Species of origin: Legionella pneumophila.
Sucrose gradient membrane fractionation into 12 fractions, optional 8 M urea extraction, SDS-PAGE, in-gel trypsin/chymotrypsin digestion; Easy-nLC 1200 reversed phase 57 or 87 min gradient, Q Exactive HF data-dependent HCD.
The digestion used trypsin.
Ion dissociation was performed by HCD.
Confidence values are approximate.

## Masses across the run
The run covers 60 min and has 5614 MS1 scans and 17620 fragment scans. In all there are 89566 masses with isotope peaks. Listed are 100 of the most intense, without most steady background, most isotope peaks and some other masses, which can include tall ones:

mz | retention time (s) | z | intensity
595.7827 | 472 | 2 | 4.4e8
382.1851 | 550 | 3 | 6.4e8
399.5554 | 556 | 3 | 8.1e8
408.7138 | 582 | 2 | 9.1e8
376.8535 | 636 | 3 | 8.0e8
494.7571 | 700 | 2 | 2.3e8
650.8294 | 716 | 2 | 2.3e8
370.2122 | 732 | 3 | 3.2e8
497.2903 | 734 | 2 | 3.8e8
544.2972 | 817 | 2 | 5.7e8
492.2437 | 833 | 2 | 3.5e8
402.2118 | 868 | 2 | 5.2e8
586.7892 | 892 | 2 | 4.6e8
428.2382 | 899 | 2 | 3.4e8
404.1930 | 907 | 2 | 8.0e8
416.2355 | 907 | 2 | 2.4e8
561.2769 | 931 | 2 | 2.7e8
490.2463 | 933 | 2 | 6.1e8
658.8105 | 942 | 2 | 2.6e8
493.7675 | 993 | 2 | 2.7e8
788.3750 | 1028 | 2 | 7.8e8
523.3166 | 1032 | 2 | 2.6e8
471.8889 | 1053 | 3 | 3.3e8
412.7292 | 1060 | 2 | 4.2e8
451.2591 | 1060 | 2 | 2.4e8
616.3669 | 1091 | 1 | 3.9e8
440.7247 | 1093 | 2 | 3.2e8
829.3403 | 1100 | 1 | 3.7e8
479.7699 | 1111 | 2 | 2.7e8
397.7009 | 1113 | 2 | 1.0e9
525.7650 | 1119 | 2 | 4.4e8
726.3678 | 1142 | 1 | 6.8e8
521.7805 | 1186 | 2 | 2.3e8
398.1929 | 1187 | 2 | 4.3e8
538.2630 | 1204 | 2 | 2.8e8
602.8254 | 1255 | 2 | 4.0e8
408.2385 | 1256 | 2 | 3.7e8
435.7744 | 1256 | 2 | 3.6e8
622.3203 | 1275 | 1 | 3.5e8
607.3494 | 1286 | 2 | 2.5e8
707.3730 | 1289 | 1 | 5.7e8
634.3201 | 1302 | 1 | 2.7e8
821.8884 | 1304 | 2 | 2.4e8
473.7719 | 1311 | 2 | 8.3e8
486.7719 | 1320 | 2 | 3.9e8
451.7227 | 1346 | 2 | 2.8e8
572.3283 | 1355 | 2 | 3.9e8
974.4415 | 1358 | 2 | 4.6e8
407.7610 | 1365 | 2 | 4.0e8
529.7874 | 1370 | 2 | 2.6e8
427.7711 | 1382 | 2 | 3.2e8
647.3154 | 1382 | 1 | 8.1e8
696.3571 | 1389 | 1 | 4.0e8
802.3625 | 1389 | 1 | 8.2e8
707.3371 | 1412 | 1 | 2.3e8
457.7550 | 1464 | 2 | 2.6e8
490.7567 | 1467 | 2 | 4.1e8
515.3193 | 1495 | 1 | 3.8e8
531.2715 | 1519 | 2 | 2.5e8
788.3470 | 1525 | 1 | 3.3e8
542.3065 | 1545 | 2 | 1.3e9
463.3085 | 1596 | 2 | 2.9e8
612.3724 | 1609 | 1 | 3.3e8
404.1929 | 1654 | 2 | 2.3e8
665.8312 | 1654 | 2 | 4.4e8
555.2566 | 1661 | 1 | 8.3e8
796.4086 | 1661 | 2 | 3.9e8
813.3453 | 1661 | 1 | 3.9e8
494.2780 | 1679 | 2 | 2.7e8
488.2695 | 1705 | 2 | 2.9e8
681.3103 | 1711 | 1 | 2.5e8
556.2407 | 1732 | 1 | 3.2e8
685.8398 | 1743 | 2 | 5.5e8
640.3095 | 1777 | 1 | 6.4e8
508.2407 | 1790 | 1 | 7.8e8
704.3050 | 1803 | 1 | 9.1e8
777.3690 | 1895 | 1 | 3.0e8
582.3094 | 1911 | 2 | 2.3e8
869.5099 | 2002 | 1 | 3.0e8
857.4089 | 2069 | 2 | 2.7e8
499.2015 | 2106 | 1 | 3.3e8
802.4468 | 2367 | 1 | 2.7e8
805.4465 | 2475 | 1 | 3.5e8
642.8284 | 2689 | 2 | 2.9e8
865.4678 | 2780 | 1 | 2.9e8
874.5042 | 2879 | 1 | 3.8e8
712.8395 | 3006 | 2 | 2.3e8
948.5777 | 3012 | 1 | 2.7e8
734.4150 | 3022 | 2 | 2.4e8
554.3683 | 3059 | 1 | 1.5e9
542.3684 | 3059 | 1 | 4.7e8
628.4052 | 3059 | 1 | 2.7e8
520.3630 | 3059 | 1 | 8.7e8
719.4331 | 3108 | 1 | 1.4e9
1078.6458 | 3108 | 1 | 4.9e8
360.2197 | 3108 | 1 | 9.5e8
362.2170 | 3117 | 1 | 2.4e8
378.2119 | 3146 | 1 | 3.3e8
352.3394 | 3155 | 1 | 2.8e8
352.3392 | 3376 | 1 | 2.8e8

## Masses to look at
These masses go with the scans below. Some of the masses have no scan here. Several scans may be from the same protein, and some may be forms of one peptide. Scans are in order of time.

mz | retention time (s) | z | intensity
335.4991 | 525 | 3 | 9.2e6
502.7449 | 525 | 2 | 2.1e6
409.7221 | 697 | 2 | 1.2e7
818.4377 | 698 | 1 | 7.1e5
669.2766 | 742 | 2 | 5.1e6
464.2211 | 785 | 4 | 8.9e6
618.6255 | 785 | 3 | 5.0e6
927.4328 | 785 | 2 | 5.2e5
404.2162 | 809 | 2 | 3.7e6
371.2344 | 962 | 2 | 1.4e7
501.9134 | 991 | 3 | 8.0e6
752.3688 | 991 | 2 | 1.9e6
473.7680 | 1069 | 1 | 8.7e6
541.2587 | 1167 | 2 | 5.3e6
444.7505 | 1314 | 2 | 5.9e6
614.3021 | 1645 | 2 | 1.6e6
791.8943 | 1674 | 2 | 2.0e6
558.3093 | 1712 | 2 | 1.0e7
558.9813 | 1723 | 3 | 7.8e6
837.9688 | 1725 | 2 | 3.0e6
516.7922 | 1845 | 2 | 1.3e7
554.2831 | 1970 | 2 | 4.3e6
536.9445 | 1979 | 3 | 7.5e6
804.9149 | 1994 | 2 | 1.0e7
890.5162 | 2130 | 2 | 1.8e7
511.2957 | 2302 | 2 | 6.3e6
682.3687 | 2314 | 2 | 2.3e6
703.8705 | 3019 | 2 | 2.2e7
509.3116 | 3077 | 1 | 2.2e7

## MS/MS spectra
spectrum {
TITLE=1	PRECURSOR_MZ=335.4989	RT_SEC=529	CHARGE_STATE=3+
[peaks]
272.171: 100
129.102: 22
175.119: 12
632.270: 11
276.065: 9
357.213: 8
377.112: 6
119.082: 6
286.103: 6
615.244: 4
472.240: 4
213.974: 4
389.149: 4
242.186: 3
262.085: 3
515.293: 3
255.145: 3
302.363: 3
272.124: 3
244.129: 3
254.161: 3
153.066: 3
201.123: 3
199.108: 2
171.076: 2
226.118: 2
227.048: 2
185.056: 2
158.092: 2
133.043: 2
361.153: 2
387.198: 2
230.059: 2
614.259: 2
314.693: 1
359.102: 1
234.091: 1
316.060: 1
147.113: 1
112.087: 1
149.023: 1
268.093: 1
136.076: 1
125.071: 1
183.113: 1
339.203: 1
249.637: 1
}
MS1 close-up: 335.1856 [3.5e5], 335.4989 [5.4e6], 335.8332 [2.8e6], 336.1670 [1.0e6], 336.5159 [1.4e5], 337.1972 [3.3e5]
Peak labels: 272.171 y2, 175.119 y1, 276.065 C[Carbamidomethyl]D internal, 357.213 DIK internal, 377.112 b3, 472.240 DIKD internal, 389.149 C[Carbamidomethyl]DI internal, 242.186 IK internal, 262.085 b2, 515.293 y4, 255.145 y2-17, 244.129 KD internal, 254.161 y2-18, 158.092 y1-17, 133.043 Imm-C(cam), 387.198 y3, 314.693 y5(2+), 359.102 b3-18, 234.091 a2, 112.087 Imm-R-17, 249.637 y4-17(2+)
Match: TC[Carbamidomethyl]DIKDPR
Estimated confidence: almost certain, 99%
Source protein: Electron transfer flavoprotein-ubiquinone oxidoreductase (JBJ86_02290, A0AAN5SZP2)

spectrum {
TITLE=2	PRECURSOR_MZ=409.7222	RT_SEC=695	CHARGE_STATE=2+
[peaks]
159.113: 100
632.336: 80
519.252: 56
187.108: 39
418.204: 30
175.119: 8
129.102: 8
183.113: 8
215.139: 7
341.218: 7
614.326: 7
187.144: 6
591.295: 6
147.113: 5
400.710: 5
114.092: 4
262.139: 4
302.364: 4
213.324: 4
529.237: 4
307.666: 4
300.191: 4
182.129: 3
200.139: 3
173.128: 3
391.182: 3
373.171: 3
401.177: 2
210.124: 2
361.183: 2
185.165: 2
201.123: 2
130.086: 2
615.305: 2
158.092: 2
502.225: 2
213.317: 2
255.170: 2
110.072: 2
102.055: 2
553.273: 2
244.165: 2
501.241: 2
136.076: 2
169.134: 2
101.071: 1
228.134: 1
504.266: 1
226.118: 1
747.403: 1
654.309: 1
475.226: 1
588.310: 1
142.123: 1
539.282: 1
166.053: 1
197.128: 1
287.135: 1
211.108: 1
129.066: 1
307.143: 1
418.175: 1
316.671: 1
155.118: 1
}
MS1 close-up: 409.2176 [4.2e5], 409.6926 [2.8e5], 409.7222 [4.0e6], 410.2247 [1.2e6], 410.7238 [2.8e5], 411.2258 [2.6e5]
Peak labels: 159.113 a2, 632.336 y6, 519.252 y5, 187.108 b2, 418.204 y4, 175.119 y1, 215.139 LT internal, 614.326 y6-18, 187.144 LT-28 internal, 307.666 y6-18(2+), 300.191 b3, 401.177 y4-17, 361.183 y3, 615.305 y6-17, 158.092 y1-17, 502.225 y5-17, 102.055 Imm-E, 501.241 y5-18, 197.128 LT-18 internal, 287.135 y2-17, 316.671 y6(2+)
Match: SVLTGGER
Estimated confidence: almost certain, 99%
Source protein: Electron transfer flavoprotein-ubiquinone oxidoreductase (JBJ86_02290, A0AAN5SZP2)

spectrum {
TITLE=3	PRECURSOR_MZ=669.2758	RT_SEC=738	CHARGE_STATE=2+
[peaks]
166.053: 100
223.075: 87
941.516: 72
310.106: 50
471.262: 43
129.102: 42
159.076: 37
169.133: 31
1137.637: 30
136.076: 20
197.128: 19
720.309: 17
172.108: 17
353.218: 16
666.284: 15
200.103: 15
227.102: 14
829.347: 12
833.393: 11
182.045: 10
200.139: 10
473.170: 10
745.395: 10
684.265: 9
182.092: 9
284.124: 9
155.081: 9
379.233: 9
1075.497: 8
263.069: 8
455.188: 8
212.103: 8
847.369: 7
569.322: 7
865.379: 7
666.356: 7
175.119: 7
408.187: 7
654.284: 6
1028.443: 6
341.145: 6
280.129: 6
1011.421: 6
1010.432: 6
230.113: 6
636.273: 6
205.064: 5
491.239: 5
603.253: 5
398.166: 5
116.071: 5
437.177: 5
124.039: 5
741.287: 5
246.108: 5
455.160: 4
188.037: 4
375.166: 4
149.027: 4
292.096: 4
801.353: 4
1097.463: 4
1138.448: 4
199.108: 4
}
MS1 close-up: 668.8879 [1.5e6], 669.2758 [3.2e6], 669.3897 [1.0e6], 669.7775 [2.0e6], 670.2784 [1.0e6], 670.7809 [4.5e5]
Peak labels: 166.053 y1, 223.075 y2, 310.106 y3, 159.076 y2-64, 136.076 Imm-Y, 172.108 a2, 200.103 b2, 227.102 PE internal, 473.170 y4, 684.265 y6, 182.092 b2-18, 284.124 PEG internal, 155.081 GP internal, 455.188 PEGGGG internal, 212.103 PN internal, 847.369 b10-18, 865.379 b10, 408.187 b4-18, 654.284 b8, 1028.443 b11, 341.145 PEGG internal, 280.129 b3-17, 1011.421 b11-17, 1010.432 b11-18, 636.273 b8-18, 205.064 y2-18, 398.166 PEGGG internal, 741.287 y7, 246.108 y3-64, 455.160 y4-18, 375.166 PNY internal, 292.096 y3-18, 1097.463 b12-18, 1138.448 y12, 199.108 PE-28 internal
Match: QAPEGGGGPNYSGM[Oxidation]
Estimated confidence: almost certain, 99%
Source protein: Electron transfer flavoprotein-ubiquinone oxidoreductase (JBJ86_02290, A0AAN5SZP2)

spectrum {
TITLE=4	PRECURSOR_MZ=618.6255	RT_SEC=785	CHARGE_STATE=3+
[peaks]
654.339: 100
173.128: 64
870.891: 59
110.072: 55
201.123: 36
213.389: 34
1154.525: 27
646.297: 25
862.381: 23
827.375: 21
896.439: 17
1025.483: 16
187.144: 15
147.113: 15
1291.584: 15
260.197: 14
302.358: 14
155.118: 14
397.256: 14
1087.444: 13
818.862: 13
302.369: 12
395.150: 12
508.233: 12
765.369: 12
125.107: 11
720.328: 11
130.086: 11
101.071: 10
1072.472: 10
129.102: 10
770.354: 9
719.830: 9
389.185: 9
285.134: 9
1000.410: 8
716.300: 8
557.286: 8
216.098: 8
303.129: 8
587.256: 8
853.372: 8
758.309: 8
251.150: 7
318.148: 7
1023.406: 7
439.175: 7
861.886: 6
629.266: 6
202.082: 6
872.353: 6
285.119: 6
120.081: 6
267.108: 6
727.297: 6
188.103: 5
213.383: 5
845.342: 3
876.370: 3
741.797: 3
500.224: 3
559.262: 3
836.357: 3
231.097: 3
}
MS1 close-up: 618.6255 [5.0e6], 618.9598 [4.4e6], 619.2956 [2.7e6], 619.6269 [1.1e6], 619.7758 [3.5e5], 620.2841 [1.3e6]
Peak labels: 654.339 y5, 173.128 a2, 870.891 y14(2+), 110.072 Imm-H, 201.123 b2, 1154.525 y9, 646.297 y10(2+), 862.381 y14-17(2+), 827.375 y13(2+), 896.439 y7, 1025.483 y8, 147.113 y1, 1291.584 y10, 260.197 y2, 397.256 y3, 818.862 y13-17(2+), 395.150 PC[Carbamidomethyl]H internal, 508.233 PC[Carbamidomethyl]HL internal, 765.369 y6-17, 720.328 y11(2+) M+1, 130.086 y1-17, 101.071 Imm-Q, 1072.472 b9, 129.102 y1-18, 770.354 y12(2+), 719.830 y11(2+), 285.134 FH internal, 557.286 y4, 216.098 NT internal, 303.129 SNT internal, 251.150 HL internal, 861.886 y14-18(2+), 202.082 SN internal, 285.119 SNT-18 internal, 120.081 Imm-F, 267.108 HE internal, 188.103 NT-28 internal, 500.224 NTFH internal
Match: LSNTFHEENQPC[Carbamidomethyl]HLK
Estimated confidence: almost certain, 99%
Source protein: Electron transfer flavoprotein-ubiquinone oxidoreductase (JBJ86_02290, A0AAN5SZP2)

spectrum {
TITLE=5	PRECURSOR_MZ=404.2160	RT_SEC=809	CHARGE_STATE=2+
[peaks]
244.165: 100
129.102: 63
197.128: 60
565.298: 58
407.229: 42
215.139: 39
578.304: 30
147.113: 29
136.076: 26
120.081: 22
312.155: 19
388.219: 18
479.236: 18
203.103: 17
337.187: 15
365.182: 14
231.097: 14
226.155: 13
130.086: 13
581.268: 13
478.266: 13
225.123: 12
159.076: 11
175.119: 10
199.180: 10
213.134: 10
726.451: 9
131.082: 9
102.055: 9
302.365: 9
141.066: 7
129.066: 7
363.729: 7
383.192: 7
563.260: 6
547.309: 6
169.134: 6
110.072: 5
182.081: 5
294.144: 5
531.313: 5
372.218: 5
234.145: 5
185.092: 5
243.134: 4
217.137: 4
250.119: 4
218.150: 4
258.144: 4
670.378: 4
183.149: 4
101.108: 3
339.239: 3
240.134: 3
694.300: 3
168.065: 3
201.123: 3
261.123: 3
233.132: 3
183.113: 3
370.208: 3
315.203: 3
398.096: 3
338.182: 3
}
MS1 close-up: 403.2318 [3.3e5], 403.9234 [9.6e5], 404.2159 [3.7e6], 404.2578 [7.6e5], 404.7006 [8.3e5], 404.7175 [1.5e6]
Peak labels: 244.165 y2, 129.102 y1-18, 565.298 y5, 407.229 y3, 215.139 a2, 147.113 y1, 136.076 Imm-Y, 312.155 b3-18, 226.155 y2-18, 130.086 y1-17, 478.266 y4, 225.123 b2-18, 159.076 SA internal, 131.082 SA-28 internal, 102.055 a1, 141.066 SA-18 internal, 383.192 b4-18, 243.134 b2, 101.108 Imm-K, 201.123 LS internal, 261.123 YP internal, 183.113 LS-18 internal
Match: ELSAYPK
Estimated confidence: almost certain, 99%
Source protein: Electron transfer flavoprotein-ubiquinone oxidoreductase (JBJ86_02290, A0AAN5SZP2)

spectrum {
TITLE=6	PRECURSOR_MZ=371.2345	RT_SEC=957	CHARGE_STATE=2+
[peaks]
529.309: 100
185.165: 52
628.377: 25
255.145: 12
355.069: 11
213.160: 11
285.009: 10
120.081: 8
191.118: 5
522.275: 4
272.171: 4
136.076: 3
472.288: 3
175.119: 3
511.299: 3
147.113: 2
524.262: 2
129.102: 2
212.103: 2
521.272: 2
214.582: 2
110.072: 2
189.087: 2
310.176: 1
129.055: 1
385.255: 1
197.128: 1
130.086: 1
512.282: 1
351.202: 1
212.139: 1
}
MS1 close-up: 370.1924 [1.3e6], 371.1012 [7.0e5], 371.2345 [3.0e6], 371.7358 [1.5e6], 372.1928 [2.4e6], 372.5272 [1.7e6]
Peak labels: 529.309 y5, 185.165 a2, 628.377 y6, 255.145 y2-17, 213.160 b2, 272.171 y2, 472.288 y4, 175.119 y1, 511.299 y5-18, 385.255 y3, 512.282 y5-17
Match: IVGSLPR
Estimated confidence: almost certain, 99%
Source protein: Dot/Icm secretion system protein IcmQ (icmQ, A0A2S6F5U3)

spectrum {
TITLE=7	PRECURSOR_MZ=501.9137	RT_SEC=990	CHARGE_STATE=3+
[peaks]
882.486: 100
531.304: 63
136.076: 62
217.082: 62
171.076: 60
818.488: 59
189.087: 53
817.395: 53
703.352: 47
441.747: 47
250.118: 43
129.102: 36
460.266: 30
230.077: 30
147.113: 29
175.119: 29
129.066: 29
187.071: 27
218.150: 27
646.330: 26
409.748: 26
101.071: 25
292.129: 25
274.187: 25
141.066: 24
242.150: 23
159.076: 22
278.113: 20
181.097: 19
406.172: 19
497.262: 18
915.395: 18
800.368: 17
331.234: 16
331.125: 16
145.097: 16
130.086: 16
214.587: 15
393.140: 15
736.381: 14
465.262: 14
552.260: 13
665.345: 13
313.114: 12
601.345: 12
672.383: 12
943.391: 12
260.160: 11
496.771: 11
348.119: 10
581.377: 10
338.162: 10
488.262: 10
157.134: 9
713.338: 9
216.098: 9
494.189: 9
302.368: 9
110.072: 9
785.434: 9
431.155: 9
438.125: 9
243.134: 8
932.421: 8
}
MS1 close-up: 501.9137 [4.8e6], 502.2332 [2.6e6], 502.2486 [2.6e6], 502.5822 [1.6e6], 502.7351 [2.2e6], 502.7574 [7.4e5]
Peak labels: 882.486 y8, 136.076 Imm-Y, 217.082 b2, 818.488 y8-64, 189.087 a2, 441.747 y8(2+), 129.102 y1-18, 147.113 y1, 218.150 y2, 409.748 y8-64(2+), 101.071 Imm-Q, 406.172 NYQ internal, 497.262 y9-17(2+), 331.234 y3, 331.125 b3, 130.086 y1-17, 393.140 DNY internal, 552.260 PGM[Oxidation]HL internal, 665.345 PGM[Oxidation]HLL internal, 313.114 b3-18, 581.377 y5, 494.189 b4, 110.072 Imm-H, 785.434 y7
Match: TDNYQPGM[Oxidation]HLLAK
Estimated confidence: almost certain, 99%
Source protein: Electron transfer flavoprotein-ubiquinone oxidoreductase (JBJ86_02290, A0AAN5SZP2)

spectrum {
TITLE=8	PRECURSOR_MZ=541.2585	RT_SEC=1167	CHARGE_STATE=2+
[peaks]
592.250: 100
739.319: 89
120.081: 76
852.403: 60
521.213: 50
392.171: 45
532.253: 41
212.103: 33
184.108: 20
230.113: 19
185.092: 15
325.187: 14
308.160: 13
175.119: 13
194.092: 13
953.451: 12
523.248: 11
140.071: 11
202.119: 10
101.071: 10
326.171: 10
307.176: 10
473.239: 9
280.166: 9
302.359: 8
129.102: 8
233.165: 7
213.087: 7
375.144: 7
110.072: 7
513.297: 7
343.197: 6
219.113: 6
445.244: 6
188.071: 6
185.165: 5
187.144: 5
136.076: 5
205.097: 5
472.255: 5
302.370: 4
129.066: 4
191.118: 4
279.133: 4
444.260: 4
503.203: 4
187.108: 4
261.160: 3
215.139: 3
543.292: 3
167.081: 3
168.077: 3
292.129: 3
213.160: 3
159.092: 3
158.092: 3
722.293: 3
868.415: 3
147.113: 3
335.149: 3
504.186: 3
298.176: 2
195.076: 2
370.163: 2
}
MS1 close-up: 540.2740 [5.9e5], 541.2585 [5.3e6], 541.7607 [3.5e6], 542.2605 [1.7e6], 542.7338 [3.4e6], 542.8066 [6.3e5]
Peak labels: 592.250 y5, 739.319 y6, 120.081 Imm-F, 852.403 y7, 521.213 y4, 392.171 y3, 532.253 precursor-18(2+), 212.103 b2-18, 230.113 b2, 325.187 b3-18, 175.119 y1, 953.451 y8, 202.119 a2, 101.071 a1, 326.171 b3-17, 473.239 b4-17, 233.165 LF-28 internal, 213.087 b2-17, 375.144 y3-17, 343.197 b3, 219.113 FA internal, 187.144 TL-28 internal, 472.255 b4-18, 191.118 FA-28 internal, 503.203 y4-18, 261.160 LF internal, 215.139 TL internal, 543.292 b5-18, 158.092 y1-17, 722.293 y6-17, 335.149 y2, 504.186 y4-17, 370.163 y6(2+)
Match: QTLFAEGC[Carbamidomethyl]R
Estimated confidence: almost certain, 99%
Source protein: Electron transfer flavoprotein-ubiquinone oxidoreductase (JBJ86_02290, A0AAN5SZP2)

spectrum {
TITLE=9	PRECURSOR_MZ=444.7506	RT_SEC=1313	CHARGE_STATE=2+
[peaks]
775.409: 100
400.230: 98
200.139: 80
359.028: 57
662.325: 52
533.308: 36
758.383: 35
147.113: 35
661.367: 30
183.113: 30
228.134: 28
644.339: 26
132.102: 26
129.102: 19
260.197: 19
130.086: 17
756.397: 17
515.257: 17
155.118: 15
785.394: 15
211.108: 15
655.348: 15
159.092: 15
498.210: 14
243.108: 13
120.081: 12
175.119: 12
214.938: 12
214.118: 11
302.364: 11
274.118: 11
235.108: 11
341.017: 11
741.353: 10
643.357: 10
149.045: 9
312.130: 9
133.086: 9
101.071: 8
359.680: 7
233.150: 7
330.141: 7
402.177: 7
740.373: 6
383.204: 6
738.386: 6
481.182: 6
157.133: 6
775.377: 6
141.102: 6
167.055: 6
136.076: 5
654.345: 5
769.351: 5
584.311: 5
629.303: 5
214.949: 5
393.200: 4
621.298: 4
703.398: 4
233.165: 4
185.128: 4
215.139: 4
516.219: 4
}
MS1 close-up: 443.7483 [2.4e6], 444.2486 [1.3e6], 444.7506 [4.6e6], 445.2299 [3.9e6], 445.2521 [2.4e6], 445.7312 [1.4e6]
Peak labels: 775.409 y6, 200.139 a2, 533.308 y4, 758.383 y6-17, 147.113 y1, 661.367 y5, 228.134 b2, 644.339 y5-17, 129.102 y1-18, 260.197 y2, 130.086 y1-17, 211.108 b2-17, 159.092 Imm-W, 243.108 NQ internal, 274.118 SW internal, 643.357 y5-18, 312.130 NQS-18 internal, 101.071 Imm-Q, 330.141 NQS internal, 402.177 QSW internal, 629.303 b5, 516.219 NQSW internal
Match: INQSWLK
Estimated confidence: highly likely, 90%
Source protein: Electron transfer flavoprotein-ubiquinone oxidoreductase (JBJ86_02290, A0AAN5SZP2)

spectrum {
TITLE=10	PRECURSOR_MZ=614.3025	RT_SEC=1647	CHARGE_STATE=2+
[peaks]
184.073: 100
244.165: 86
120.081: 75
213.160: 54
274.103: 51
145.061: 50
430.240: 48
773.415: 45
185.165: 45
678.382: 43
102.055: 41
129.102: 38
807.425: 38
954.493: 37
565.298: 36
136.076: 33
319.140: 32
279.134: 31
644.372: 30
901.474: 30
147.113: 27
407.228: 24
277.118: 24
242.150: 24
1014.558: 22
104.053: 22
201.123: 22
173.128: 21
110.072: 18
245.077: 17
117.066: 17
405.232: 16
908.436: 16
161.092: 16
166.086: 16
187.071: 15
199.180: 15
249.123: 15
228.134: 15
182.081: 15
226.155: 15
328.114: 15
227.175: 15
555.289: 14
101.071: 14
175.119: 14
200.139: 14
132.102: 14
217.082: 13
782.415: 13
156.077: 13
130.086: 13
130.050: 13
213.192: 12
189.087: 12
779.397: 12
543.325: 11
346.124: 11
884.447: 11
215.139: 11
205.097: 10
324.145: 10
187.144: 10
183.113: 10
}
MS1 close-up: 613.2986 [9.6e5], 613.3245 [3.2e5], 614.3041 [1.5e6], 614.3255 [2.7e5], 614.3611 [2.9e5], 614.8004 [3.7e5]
Against scan 5, this peptide measures about 420.17 Da heavier. The peaks in common include that scan's y1, y2, y3 and y5.
Peak labels: 244.165 y2, 120.081 Imm-F, 274.103 b3, 145.061 b2, 678.382 y6, 102.055 Imm-E, 129.102 y1-18, 807.425 y7, 954.493 y8, 565.298 y5, 136.076 Imm-Y, 147.113 y1, 407.228 y3, 117.066 a2, 226.155 y2-18, 130.086 y1-17
Match: SGQ[Deamidated]FELSAYPK
Estimated confidence: highly likely, 90%
Source protein: Electron transfer flavoprotein-ubiquinone oxidoreductase (JBJ86_02290, A0AAN5SZP2)

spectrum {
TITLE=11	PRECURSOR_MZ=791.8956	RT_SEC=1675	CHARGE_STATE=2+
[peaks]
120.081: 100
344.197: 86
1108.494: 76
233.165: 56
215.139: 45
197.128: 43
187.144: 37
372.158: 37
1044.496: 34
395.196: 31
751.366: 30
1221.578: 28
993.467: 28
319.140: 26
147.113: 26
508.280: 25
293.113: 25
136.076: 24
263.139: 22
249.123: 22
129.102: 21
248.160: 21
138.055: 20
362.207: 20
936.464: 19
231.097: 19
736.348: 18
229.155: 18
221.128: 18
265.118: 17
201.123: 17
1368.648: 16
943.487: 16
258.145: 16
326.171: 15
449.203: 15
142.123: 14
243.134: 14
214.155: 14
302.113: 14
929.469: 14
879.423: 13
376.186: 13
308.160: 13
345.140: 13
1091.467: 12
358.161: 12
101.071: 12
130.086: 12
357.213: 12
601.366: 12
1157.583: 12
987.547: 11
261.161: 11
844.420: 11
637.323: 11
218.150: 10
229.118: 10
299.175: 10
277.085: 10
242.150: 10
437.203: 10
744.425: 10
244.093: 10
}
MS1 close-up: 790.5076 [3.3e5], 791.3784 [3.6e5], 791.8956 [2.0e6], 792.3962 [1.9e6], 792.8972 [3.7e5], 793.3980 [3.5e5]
Peak labels: 120.081 Imm-F, 344.197 b3-18, 1108.494 y9, 233.165 FI-28 internal, 215.139 b2, 197.128 b2-18, 187.144 a2, 1044.496 y9-64, 395.196 y3, 751.366 y6, 1221.578 y10, 993.467 y8, 147.113 y1, 508.280 y4, 249.123 TF internal, 129.102 y1-18, 248.160 y2, 362.207 b3, 221.128 TF-28 internal, 201.123 ID-28 internal, 1368.648 y11, 243.134 EL internal, 929.469 y8-64, 879.423 y7, 376.186 y6(2+), 1091.467 y9-17, 101.071 Imm-Q, 130.086 y1-17, 1157.583 y10-64, 261.161 FI internal, 637.323 y5, 229.118 ID internal, 244.093 NE internal
Match: ITFIDNQNELM[Oxidation]TK
Estimated confidence: almost certain, 99%
Source protein: Formimidoylglutamase (hutG, Q5ZXM2)

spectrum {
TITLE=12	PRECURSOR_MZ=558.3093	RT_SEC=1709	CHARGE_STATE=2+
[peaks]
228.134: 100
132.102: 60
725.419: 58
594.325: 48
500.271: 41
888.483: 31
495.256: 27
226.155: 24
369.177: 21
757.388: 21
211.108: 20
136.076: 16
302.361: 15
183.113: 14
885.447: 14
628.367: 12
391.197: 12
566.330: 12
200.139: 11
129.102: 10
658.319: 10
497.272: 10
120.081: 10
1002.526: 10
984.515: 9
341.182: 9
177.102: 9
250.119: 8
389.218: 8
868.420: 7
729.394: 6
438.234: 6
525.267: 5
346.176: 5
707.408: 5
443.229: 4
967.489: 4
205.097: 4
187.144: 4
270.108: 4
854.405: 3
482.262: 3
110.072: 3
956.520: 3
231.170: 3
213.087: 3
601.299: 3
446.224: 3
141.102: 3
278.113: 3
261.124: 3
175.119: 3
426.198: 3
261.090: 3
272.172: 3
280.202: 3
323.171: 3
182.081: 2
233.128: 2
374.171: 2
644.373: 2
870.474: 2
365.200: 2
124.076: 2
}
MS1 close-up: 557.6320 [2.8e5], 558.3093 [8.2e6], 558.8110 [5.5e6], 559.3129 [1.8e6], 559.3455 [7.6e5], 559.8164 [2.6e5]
Peak labels: 228.134 b2, 132.102 y1, 725.419 y7, 594.325 PKPDGV internal, 500.271 y5, 888.483 y8, 495.256 PKPDG internal, 226.155 PK internal, 369.177 PDGV internal, 211.108 b2-17, 136.076 Imm-Y, 885.447 b8, 628.367 y6, 391.197 b3, 200.139 a2, 1002.526 y9, 984.515 b9, 341.182 KPD internal, 250.119 NY-28 internal, 389.218 YPK internal, 868.420 b8-17, 438.234 PKPD internal, 707.408 y7-18, 443.229 b8(2+), 967.489 b9-17, 270.108 PDG internal, 482.262 y5-18, 956.520 a9, 231.170 y2, 213.087 PD internal, 278.113 NY internal, 261.124 YP internal, 233.128 YP-28 internal, 374.171 b3-17, 870.474 y8-18
Match: INYPKPDGVL
Estimated confidence: almost certain, 99%
Source protein: Electron transfer flavoprotein-ubiquinone oxidoreductase (JBJ86_02290, A0AAN5SZP2)

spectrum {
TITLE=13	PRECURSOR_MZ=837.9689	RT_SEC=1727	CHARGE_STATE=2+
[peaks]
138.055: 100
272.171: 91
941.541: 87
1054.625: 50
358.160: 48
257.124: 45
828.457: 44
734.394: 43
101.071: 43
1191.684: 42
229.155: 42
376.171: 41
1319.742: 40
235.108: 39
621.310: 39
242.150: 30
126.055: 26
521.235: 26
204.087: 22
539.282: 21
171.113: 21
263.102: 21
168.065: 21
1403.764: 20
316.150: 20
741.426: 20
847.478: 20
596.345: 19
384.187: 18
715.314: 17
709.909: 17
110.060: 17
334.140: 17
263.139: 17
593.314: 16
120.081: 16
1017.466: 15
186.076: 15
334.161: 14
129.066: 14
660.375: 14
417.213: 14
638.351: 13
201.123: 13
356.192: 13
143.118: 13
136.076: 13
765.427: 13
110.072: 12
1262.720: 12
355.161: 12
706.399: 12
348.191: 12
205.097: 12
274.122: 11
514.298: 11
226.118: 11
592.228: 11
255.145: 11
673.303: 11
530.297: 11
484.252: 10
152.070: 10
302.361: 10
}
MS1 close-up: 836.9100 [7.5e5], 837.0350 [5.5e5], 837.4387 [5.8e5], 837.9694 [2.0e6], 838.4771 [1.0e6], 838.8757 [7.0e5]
Peak labels: 272.171 y2, 941.541 y9, 1054.625 y10, 257.124 b3, 828.457 y8, 734.394 b8, 101.071 a2, 1191.684 y11, 1319.742 y13, 621.310 b7, 171.113 AV internal, 1403.764 b15, 741.426 y7, 847.478 b9, 596.345 y11(2+), 384.187 y3-17, 709.909 y14(2+), 593.314 a7, 129.066 b2, 660.375 y13(2+), 201.123 LS internal, 356.192 b4, 143.118 AV-28 internal, 765.427 y15-17(2+), 110.072 Imm-H, 1262.720 y12, 706.399 a8, 514.298 y4, 255.145 y2-17, 484.252 b6
Match: GAQVGAHILSGAVLEPR
Estimated confidence: almost certain, 99%
Source protein: Electron transfer flavoprotein-ubiquinone oxidoreductase (JBJ86_02290, A0AAN5SZP2)

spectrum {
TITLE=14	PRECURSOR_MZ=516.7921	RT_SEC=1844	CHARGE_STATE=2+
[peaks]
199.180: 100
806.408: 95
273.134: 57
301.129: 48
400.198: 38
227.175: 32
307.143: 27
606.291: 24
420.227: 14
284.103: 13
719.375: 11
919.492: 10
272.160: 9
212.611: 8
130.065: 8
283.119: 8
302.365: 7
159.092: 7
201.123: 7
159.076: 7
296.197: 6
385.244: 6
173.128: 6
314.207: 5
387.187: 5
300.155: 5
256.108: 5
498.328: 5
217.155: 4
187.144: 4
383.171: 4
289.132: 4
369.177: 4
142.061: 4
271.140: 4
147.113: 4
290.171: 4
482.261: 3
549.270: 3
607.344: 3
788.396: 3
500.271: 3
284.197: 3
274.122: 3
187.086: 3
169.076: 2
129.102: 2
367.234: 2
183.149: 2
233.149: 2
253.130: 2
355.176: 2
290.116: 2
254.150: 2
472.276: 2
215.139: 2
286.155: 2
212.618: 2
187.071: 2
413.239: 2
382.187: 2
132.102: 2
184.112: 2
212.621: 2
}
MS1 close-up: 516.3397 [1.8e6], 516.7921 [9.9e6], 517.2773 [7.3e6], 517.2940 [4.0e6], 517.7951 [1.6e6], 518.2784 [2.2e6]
Peak labels: 199.180 a2, 806.408 y7, 227.175 b2, 307.143 y2, 606.291 y5, 420.227 y3, 719.375 y6, 919.492 y8, 201.123 IS internal, 159.076 GE-28 internal, 296.197 b3-18, 173.128 IS-28 internal, 314.207 b3, 387.187 SLGE internal, 300.155 LGE internal, 289.132 y2-18, 147.113 y1, 549.270 y4, 788.396 y7-18, 274.122 LC[Carbamidomethyl] internal, 129.102 y1-18, 290.116 y2-17, 187.071 GE internal, 413.239 LGEL internal
Match: IISLGELC[Carbamidomethyl]K
Estimated confidence: almost certain, 99%
Source protein: Electron transfer flavoprotein-ubiquinone oxidoreductase (JBJ86_02290, A0AAN5SZP2)

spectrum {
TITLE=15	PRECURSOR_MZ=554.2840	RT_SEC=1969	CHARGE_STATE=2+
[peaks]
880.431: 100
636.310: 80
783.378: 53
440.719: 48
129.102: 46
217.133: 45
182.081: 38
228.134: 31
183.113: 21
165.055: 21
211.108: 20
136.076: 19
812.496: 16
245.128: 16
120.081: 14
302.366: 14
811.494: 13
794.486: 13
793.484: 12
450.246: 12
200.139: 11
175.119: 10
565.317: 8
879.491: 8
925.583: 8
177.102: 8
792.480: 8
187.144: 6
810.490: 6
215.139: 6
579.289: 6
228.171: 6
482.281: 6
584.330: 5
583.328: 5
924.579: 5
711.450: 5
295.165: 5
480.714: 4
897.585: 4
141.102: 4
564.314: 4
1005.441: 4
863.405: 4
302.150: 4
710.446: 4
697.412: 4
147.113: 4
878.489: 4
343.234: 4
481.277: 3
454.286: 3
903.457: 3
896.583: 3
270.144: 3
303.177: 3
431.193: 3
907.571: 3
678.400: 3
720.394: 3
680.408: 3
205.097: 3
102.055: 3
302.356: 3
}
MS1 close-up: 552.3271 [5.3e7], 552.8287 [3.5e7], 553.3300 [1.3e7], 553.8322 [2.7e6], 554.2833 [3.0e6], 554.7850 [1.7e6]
Peak labels: 880.431 y7, 636.310 y5, 783.378 y6, 440.719 y7(2+), 217.133 PF-28 internal, 228.134 b2, 211.108 b2-17, 245.128 PF internal, 120.081 Imm-F, 450.246 y3, 200.139 a2, 175.119 y1, 177.102 FG-28 internal, 579.289 y4, 863.405 y7-17, 302.150 PFG internal, 303.177 y2, 431.193 PFGE internal, 205.097 FG internal, 102.055 Imm-E
Match: LNPFGEFQR
Estimated confidence: almost certain, 99%
Source protein: Electron transfer flavoprotein-ubiquinone oxidoreductase (JBJ86_02290, A0AAN5SZP2)

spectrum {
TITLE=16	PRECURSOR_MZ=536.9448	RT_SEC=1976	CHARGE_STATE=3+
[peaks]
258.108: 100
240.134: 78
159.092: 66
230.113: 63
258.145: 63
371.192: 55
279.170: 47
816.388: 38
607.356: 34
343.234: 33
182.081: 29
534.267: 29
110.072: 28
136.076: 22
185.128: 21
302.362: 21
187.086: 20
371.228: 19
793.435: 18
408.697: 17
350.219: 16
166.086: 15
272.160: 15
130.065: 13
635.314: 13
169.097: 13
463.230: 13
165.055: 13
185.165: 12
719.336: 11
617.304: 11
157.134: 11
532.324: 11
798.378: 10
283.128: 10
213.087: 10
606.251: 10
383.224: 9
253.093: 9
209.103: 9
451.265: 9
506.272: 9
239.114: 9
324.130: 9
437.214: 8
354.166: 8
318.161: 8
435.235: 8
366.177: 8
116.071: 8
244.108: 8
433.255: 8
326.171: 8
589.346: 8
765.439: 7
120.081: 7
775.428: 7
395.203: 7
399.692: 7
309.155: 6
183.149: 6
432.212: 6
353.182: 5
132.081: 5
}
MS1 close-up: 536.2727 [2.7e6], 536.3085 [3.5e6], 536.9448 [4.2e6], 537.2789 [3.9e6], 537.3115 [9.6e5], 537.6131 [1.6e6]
Peak labels: 240.134 TVG-18 internal, 159.092 Imm-W, 258.145 TVG internal, 816.388 y7, 607.356 b6, 182.081 y1, 534.267 PLDHA internal, 110.072 Imm-H, 136.076 Imm-Y, 793.435 b7, 408.697 y7(2+), 350.219 b3, 635.314 PLDHAT internal, 463.230 PLDH internal, 185.165 a2, 719.336 y6, 532.324 b5-18, 798.378 y7-18, 283.128 y2, 606.251 y5, 451.265 b4, 324.130 DHA internal, 437.214 LDHA internal, 354.166 y3, 366.177 LDH internal, 433.255 b4-18, 326.171 PLD internal, 589.346 b6-18, 765.439 a7, 775.428 b7-18, 395.203 HTVG internal, 399.692 y7-18(2+)
Match: VIHTVGWPLDHATY
Estimated confidence: almost certain, 99%
Source protein: Electron transfer flavoprotein-ubiquinone oxidoreductase (JBJ86_02290, A0AAN5SZP2)

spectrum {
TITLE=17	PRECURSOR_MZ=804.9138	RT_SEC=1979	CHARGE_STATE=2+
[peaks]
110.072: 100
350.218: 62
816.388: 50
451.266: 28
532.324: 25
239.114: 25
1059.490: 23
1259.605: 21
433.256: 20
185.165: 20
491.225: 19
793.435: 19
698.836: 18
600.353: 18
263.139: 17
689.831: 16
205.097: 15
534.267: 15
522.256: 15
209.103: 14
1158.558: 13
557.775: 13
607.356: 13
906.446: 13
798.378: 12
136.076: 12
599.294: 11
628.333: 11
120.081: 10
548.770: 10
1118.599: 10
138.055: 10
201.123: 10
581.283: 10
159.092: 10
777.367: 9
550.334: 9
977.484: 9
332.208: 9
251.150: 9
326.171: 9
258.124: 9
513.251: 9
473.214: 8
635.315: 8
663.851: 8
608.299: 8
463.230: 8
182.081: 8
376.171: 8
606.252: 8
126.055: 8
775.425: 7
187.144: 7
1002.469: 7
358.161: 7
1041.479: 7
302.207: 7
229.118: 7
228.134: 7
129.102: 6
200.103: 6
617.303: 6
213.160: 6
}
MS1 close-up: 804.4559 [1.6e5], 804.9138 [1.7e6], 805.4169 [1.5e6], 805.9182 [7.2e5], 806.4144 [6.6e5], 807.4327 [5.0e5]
The same neutral mass as scan 16, at another charge and at about the same time. The peaks in common include scan 16's b3, b4, b6, b7, y1, y5 and y7.
Peak labels: 110.072 Imm-H, 350.218 b3, 816.388 y7, 451.266 b4, 532.324 b5-18, 239.114 HT internal, 1059.490 y9, 1259.605 y11, 433.256 b4-18, 185.165 a2, 491.225 y4, 793.435 b7, 698.836 y12(2+), 689.831 y12-18(2+), 534.267 PLDHA internal, 209.103 HA internal, 1158.558 y10, 607.356 b6, 798.378 y7-18, 136.076 Imm-Y, 628.333 b11(2+), 1118.599 b10, 201.123 TV internal, 159.092 Imm-W, 550.334 b5, 332.208 b3-18, 251.150 IH internal, 326.171 PLD internal, 473.214 y4-18, 635.315 PLDHAT internal, 663.851 b12(2+), 463.230 PLDH internal, 182.081 y1, 606.252 y5, 775.425 b7-18, 1002.469 y8, 1041.479 y9-18, 229.118 LD internal, 213.160 b2
Match: VIHTVGWPLDHATY
Estimated confidence: almost certain, 99%
Source protein: Electron transfer flavoprotein-ubiquinone oxidoreductase (JBJ86_02290, A0AAN5SZP2)

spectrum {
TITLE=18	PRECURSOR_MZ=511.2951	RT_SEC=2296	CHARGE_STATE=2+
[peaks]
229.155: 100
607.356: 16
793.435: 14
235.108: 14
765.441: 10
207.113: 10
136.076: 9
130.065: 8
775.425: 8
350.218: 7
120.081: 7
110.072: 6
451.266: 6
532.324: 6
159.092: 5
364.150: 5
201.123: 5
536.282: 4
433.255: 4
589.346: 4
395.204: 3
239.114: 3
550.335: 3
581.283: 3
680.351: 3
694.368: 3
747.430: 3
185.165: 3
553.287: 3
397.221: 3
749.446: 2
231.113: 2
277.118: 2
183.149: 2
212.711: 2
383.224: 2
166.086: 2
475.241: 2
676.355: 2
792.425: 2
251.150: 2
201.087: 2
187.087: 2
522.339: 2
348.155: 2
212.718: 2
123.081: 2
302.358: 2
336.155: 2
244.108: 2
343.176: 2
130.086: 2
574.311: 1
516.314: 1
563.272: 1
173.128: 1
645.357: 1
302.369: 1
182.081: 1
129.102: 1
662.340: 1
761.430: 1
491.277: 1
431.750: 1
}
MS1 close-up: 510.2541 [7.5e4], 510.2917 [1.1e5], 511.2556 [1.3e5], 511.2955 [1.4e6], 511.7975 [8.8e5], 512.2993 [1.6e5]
Compared with scan 16, the neutral mass is about 587.24 Da lighter. Shared peaks include scan 16's b3, b4, b6 and b7. Moved by the same mass: scan 16's y7 to 229.155 (y2 here).
Peak labels: 229.155 y2, 607.356 b6, 793.435 b7, 765.441 a7, 775.425 b7-18, 350.218 b3, 110.072 Imm-H, 451.266 b4, 532.324 b5-18, 159.092 Imm-W, 201.123 TV internal, 433.255 b4-18, 589.346 b6-18, 395.204 HTVG internal, 239.114 HT internal, 550.335 b5, 185.165 a2, 397.221 b7(2+), 251.150 IH internal, 522.339 a5, 244.108 GW internal, 343.176 VGW internal, 173.128 TV-28 internal
Match: VIHTVGWPL
Estimated confidence: almost certain, 98%
Source protein: Electron transfer flavoprotein-ubiquinone oxidoreductase (JBJ86_02290, A0AAN5SZP2)

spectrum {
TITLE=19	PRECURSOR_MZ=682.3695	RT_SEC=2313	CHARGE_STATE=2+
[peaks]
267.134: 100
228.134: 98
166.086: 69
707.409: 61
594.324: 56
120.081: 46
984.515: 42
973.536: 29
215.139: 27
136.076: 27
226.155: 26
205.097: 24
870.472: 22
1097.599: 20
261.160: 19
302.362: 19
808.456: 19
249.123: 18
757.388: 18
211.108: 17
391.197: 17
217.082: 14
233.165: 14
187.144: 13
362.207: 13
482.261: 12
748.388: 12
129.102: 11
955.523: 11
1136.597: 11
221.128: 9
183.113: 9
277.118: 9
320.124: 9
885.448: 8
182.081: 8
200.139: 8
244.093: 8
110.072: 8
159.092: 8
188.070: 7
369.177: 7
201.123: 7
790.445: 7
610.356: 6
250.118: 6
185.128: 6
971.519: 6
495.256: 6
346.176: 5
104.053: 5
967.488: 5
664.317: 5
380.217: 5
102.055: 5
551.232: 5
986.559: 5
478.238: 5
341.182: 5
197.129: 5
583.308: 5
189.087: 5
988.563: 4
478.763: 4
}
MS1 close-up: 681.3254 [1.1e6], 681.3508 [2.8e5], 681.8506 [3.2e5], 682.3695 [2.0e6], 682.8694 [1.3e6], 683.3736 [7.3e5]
Against scan 12, this peptide measures about 248.12 Da heavier. The peaks in common include that scan's b2, b3, b8 and b9. Shifted by that mass: scan 12's y1 to 380.217 (y3 here), y5 to 748.388 (y7 here), y7 to 973.536 (y9 here), y8 to 1136.597 (y10 here).
Peak labels: 267.134 y2, 228.134 b2, 166.086 y1, 594.324 PKPDGV internal, 120.081 Imm-F, 984.515 b9, 973.536 y9, 215.139 LT internal, 136.076 Imm-Y, 226.155 PK internal, 1097.599 b10, 249.123 y2-18, 211.108 b2-17, 391.197 b3, 187.144 LT-28 internal, 362.207 y3-18, 482.261 PDGVL internal, 748.388 y7, 955.523 y9-18, 1136.597 y10, 885.448 b8, 200.139 a2, 369.177 PDGV internal, 495.256 PKPDG internal, 967.488 b9-17, 380.217 y3, 341.182 KPD internal, 197.129 LT-18 internal, 583.308 PDGVLT internal
Match: INYPKPDGVLTF
Estimated confidence: almost certain, 99%
Source protein: Electron transfer flavoprotein-ubiquinone oxidoreductase (JBJ86_02290, A0AAN5SZP2)

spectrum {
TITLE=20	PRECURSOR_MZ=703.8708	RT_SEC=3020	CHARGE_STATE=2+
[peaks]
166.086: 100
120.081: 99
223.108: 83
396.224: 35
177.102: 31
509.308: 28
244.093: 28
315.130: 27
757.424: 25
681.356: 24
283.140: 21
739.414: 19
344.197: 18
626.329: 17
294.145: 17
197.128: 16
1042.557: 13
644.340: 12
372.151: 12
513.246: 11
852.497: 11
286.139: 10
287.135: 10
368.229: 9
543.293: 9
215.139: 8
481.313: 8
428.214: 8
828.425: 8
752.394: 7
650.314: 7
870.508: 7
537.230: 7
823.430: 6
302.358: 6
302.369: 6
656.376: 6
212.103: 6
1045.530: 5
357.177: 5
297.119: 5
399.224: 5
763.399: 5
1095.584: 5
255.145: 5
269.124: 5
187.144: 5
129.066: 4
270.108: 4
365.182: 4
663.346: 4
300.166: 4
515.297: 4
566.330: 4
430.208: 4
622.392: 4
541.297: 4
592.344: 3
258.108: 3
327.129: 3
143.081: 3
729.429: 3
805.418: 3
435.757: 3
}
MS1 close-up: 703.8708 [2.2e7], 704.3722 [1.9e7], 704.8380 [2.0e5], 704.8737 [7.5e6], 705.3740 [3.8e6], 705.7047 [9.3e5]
Peak labels: 166.086 y1, 120.081 Imm-F, 223.108 y2, 396.224 PGGAL internal, 509.308 PGGALI internal, 244.093 GDA internal, 315.130 GDAA internal, 757.424 b8, 283.140 PGGA internal, 739.414 b8-18, 344.197 b3-18, 626.329 b7-18, 294.145 y3, 197.128 b2-18, 1042.557 b11, 644.340 b7, 852.497 b9-18, 286.139 IGD internal, 215.139 b2, 650.314 y7, 870.508 b9, 537.230 y6, 212.103 PGG internal, 1045.530 y12, 357.177 IGDA internal, 399.224 LIGD internal, 763.399 y8, 1095.584 b12-18, 187.144 a2, 129.066 GA internal, 365.182 y4, 258.108 DAA internal, 143.081 AA internal, 729.429 a8
Match: LTFPGGALIGDAAGF
Estimated confidence: almost certain, 99%
Source protein: Electron transfer flavoprotein-ubiquinone oxidoreductase (JBJ86_02290, A0AAN5SZP2)

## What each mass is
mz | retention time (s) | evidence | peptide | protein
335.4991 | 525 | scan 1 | TC[Carbamidomethyl]DIKDPR | Electron transfer flavoprotein-ubiquinone oxidoreductase (A0AAN5SZP2)
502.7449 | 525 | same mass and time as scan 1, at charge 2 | TC[Carbamidomethyl]DIKDPR | Electron transfer flavoprotein-ubiquinone oxidoreductase (A0AAN5SZP2)
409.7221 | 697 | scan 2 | SVLTGGER | Electron transfer flavoprotein-ubiquinone oxidoreductase (A0AAN5SZP2)
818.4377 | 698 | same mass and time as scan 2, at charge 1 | SVLTGGER | Electron transfer flavoprotein-ubiquinone oxidoreductase (A0AAN5SZP2)
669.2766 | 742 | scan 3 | QAPEGGGGPNYSGM[Oxidation] | Electron transfer flavoprotein-ubiquinone oxidoreductase (A0AAN5SZP2)
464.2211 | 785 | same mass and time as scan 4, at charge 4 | LSNTFHEENQPC[Carbamidomethyl]HLK | Electron transfer flavoprotein-ubiquinone oxidoreductase (A0AAN5SZP2)
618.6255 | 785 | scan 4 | LSNTFHEENQPC[Carbamidomethyl]HLK | Electron transfer flavoprotein-ubiquinone oxidoreductase (A0AAN5SZP2)
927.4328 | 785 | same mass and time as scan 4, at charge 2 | LSNTFHEENQPC[Carbamidomethyl]HLK | Electron transfer flavoprotein-ubiquinone oxidoreductase (A0AAN5SZP2)
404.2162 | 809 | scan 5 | ELSAYPK | Electron transfer flavoprotein-ubiquinone oxidoreductase (A0AAN5SZP2)
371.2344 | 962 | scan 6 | IVGSLPR | icmQ
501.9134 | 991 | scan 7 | TDNYQPGM[Oxidation]HLLAK | Electron transfer flavoprotein-ubiquinone oxidoreductase (A0AAN5SZP2)
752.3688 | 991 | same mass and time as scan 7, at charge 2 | TDNYQPGM[Oxidation]HLLAK | Electron transfer flavoprotein-ubiquinone oxidoreductase (A0AAN5SZP2)
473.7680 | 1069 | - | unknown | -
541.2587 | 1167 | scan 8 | QTLFAEGC[Carbamidomethyl]R | Electron transfer flavoprotein-ubiquinone oxidoreductase (A0AAN5SZP2)
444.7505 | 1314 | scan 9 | INQSWLK | Electron transfer flavoprotein-ubiquinone oxidoreductase (A0AAN5SZP2)
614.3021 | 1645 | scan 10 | SGQ[Deamidated]FELSAYPK | Electron transfer flavoprotein-ubiquinone oxidoreductase (A0AAN5SZP2)
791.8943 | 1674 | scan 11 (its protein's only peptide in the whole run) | ITFIDNQNELM[Oxidation]TK | hutG (rests on one peptide)
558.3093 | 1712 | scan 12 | INYPKPDGVL | Electron transfer flavoprotein-ubiquinone oxidoreductase (A0AAN5SZP2)
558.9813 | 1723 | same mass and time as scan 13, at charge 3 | GAQVGAHILSGAVLEPR | Electron transfer flavoprotein-ubiquinone oxidoreductase (A0AAN5SZP2)
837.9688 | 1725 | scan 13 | GAQVGAHILSGAVLEPR | Electron transfer flavoprotein-ubiquinone oxidoreductase (A0AAN5SZP2)
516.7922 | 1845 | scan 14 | IISLGELC[Carbamidomethyl]K | Electron transfer flavoprotein-ubiquinone oxidoreductase (A0AAN5SZP2)
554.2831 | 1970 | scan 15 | LNPFGEFQR | Electron transfer flavoprotein-ubiquinone oxidoreductase (A0AAN5SZP2)
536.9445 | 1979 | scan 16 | VIHTVGWPLDHATY | Electron transfer flavoprotein-ubiquinone oxidoreductase (A0AAN5SZP2)
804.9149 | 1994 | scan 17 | VIHTVGWPLDHATY | Electron transfer flavoprotein-ubiquinone oxidoreductase (A0AAN5SZP2)
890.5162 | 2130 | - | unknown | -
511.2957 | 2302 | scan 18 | VIHTVGWPL | Electron transfer flavoprotein-ubiquinone oxidoreductase (A0AAN5SZP2)
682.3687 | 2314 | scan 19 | INYPKPDGVLTF | Electron transfer flavoprotein-ubiquinone oxidoreductase (A0AAN5SZP2)
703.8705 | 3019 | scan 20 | LTFPGGALIGDAAGF | Electron transfer flavoprotein-ubiquinone oxidoreductase (A0AAN5SZP2)
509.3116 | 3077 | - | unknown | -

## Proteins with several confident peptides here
- Scans 1, 2, 3, 4, 5, 7, 8, 9, 10, 12, 13, 14, 15, 16, 17, 18, 19 and 20: 17 peptides of Electron transfer flavoprotein-ubiquinone oxidoreductase (JBJ86_02290, A0AAN5SZP2). These scans cover residues 45-61, 109-117, 164-185, 227-240, 268-276, 285-292, 311-325, 357-367, 369-375, 432-443, 451-465, 517-524 and 530-543 of its 543 residues.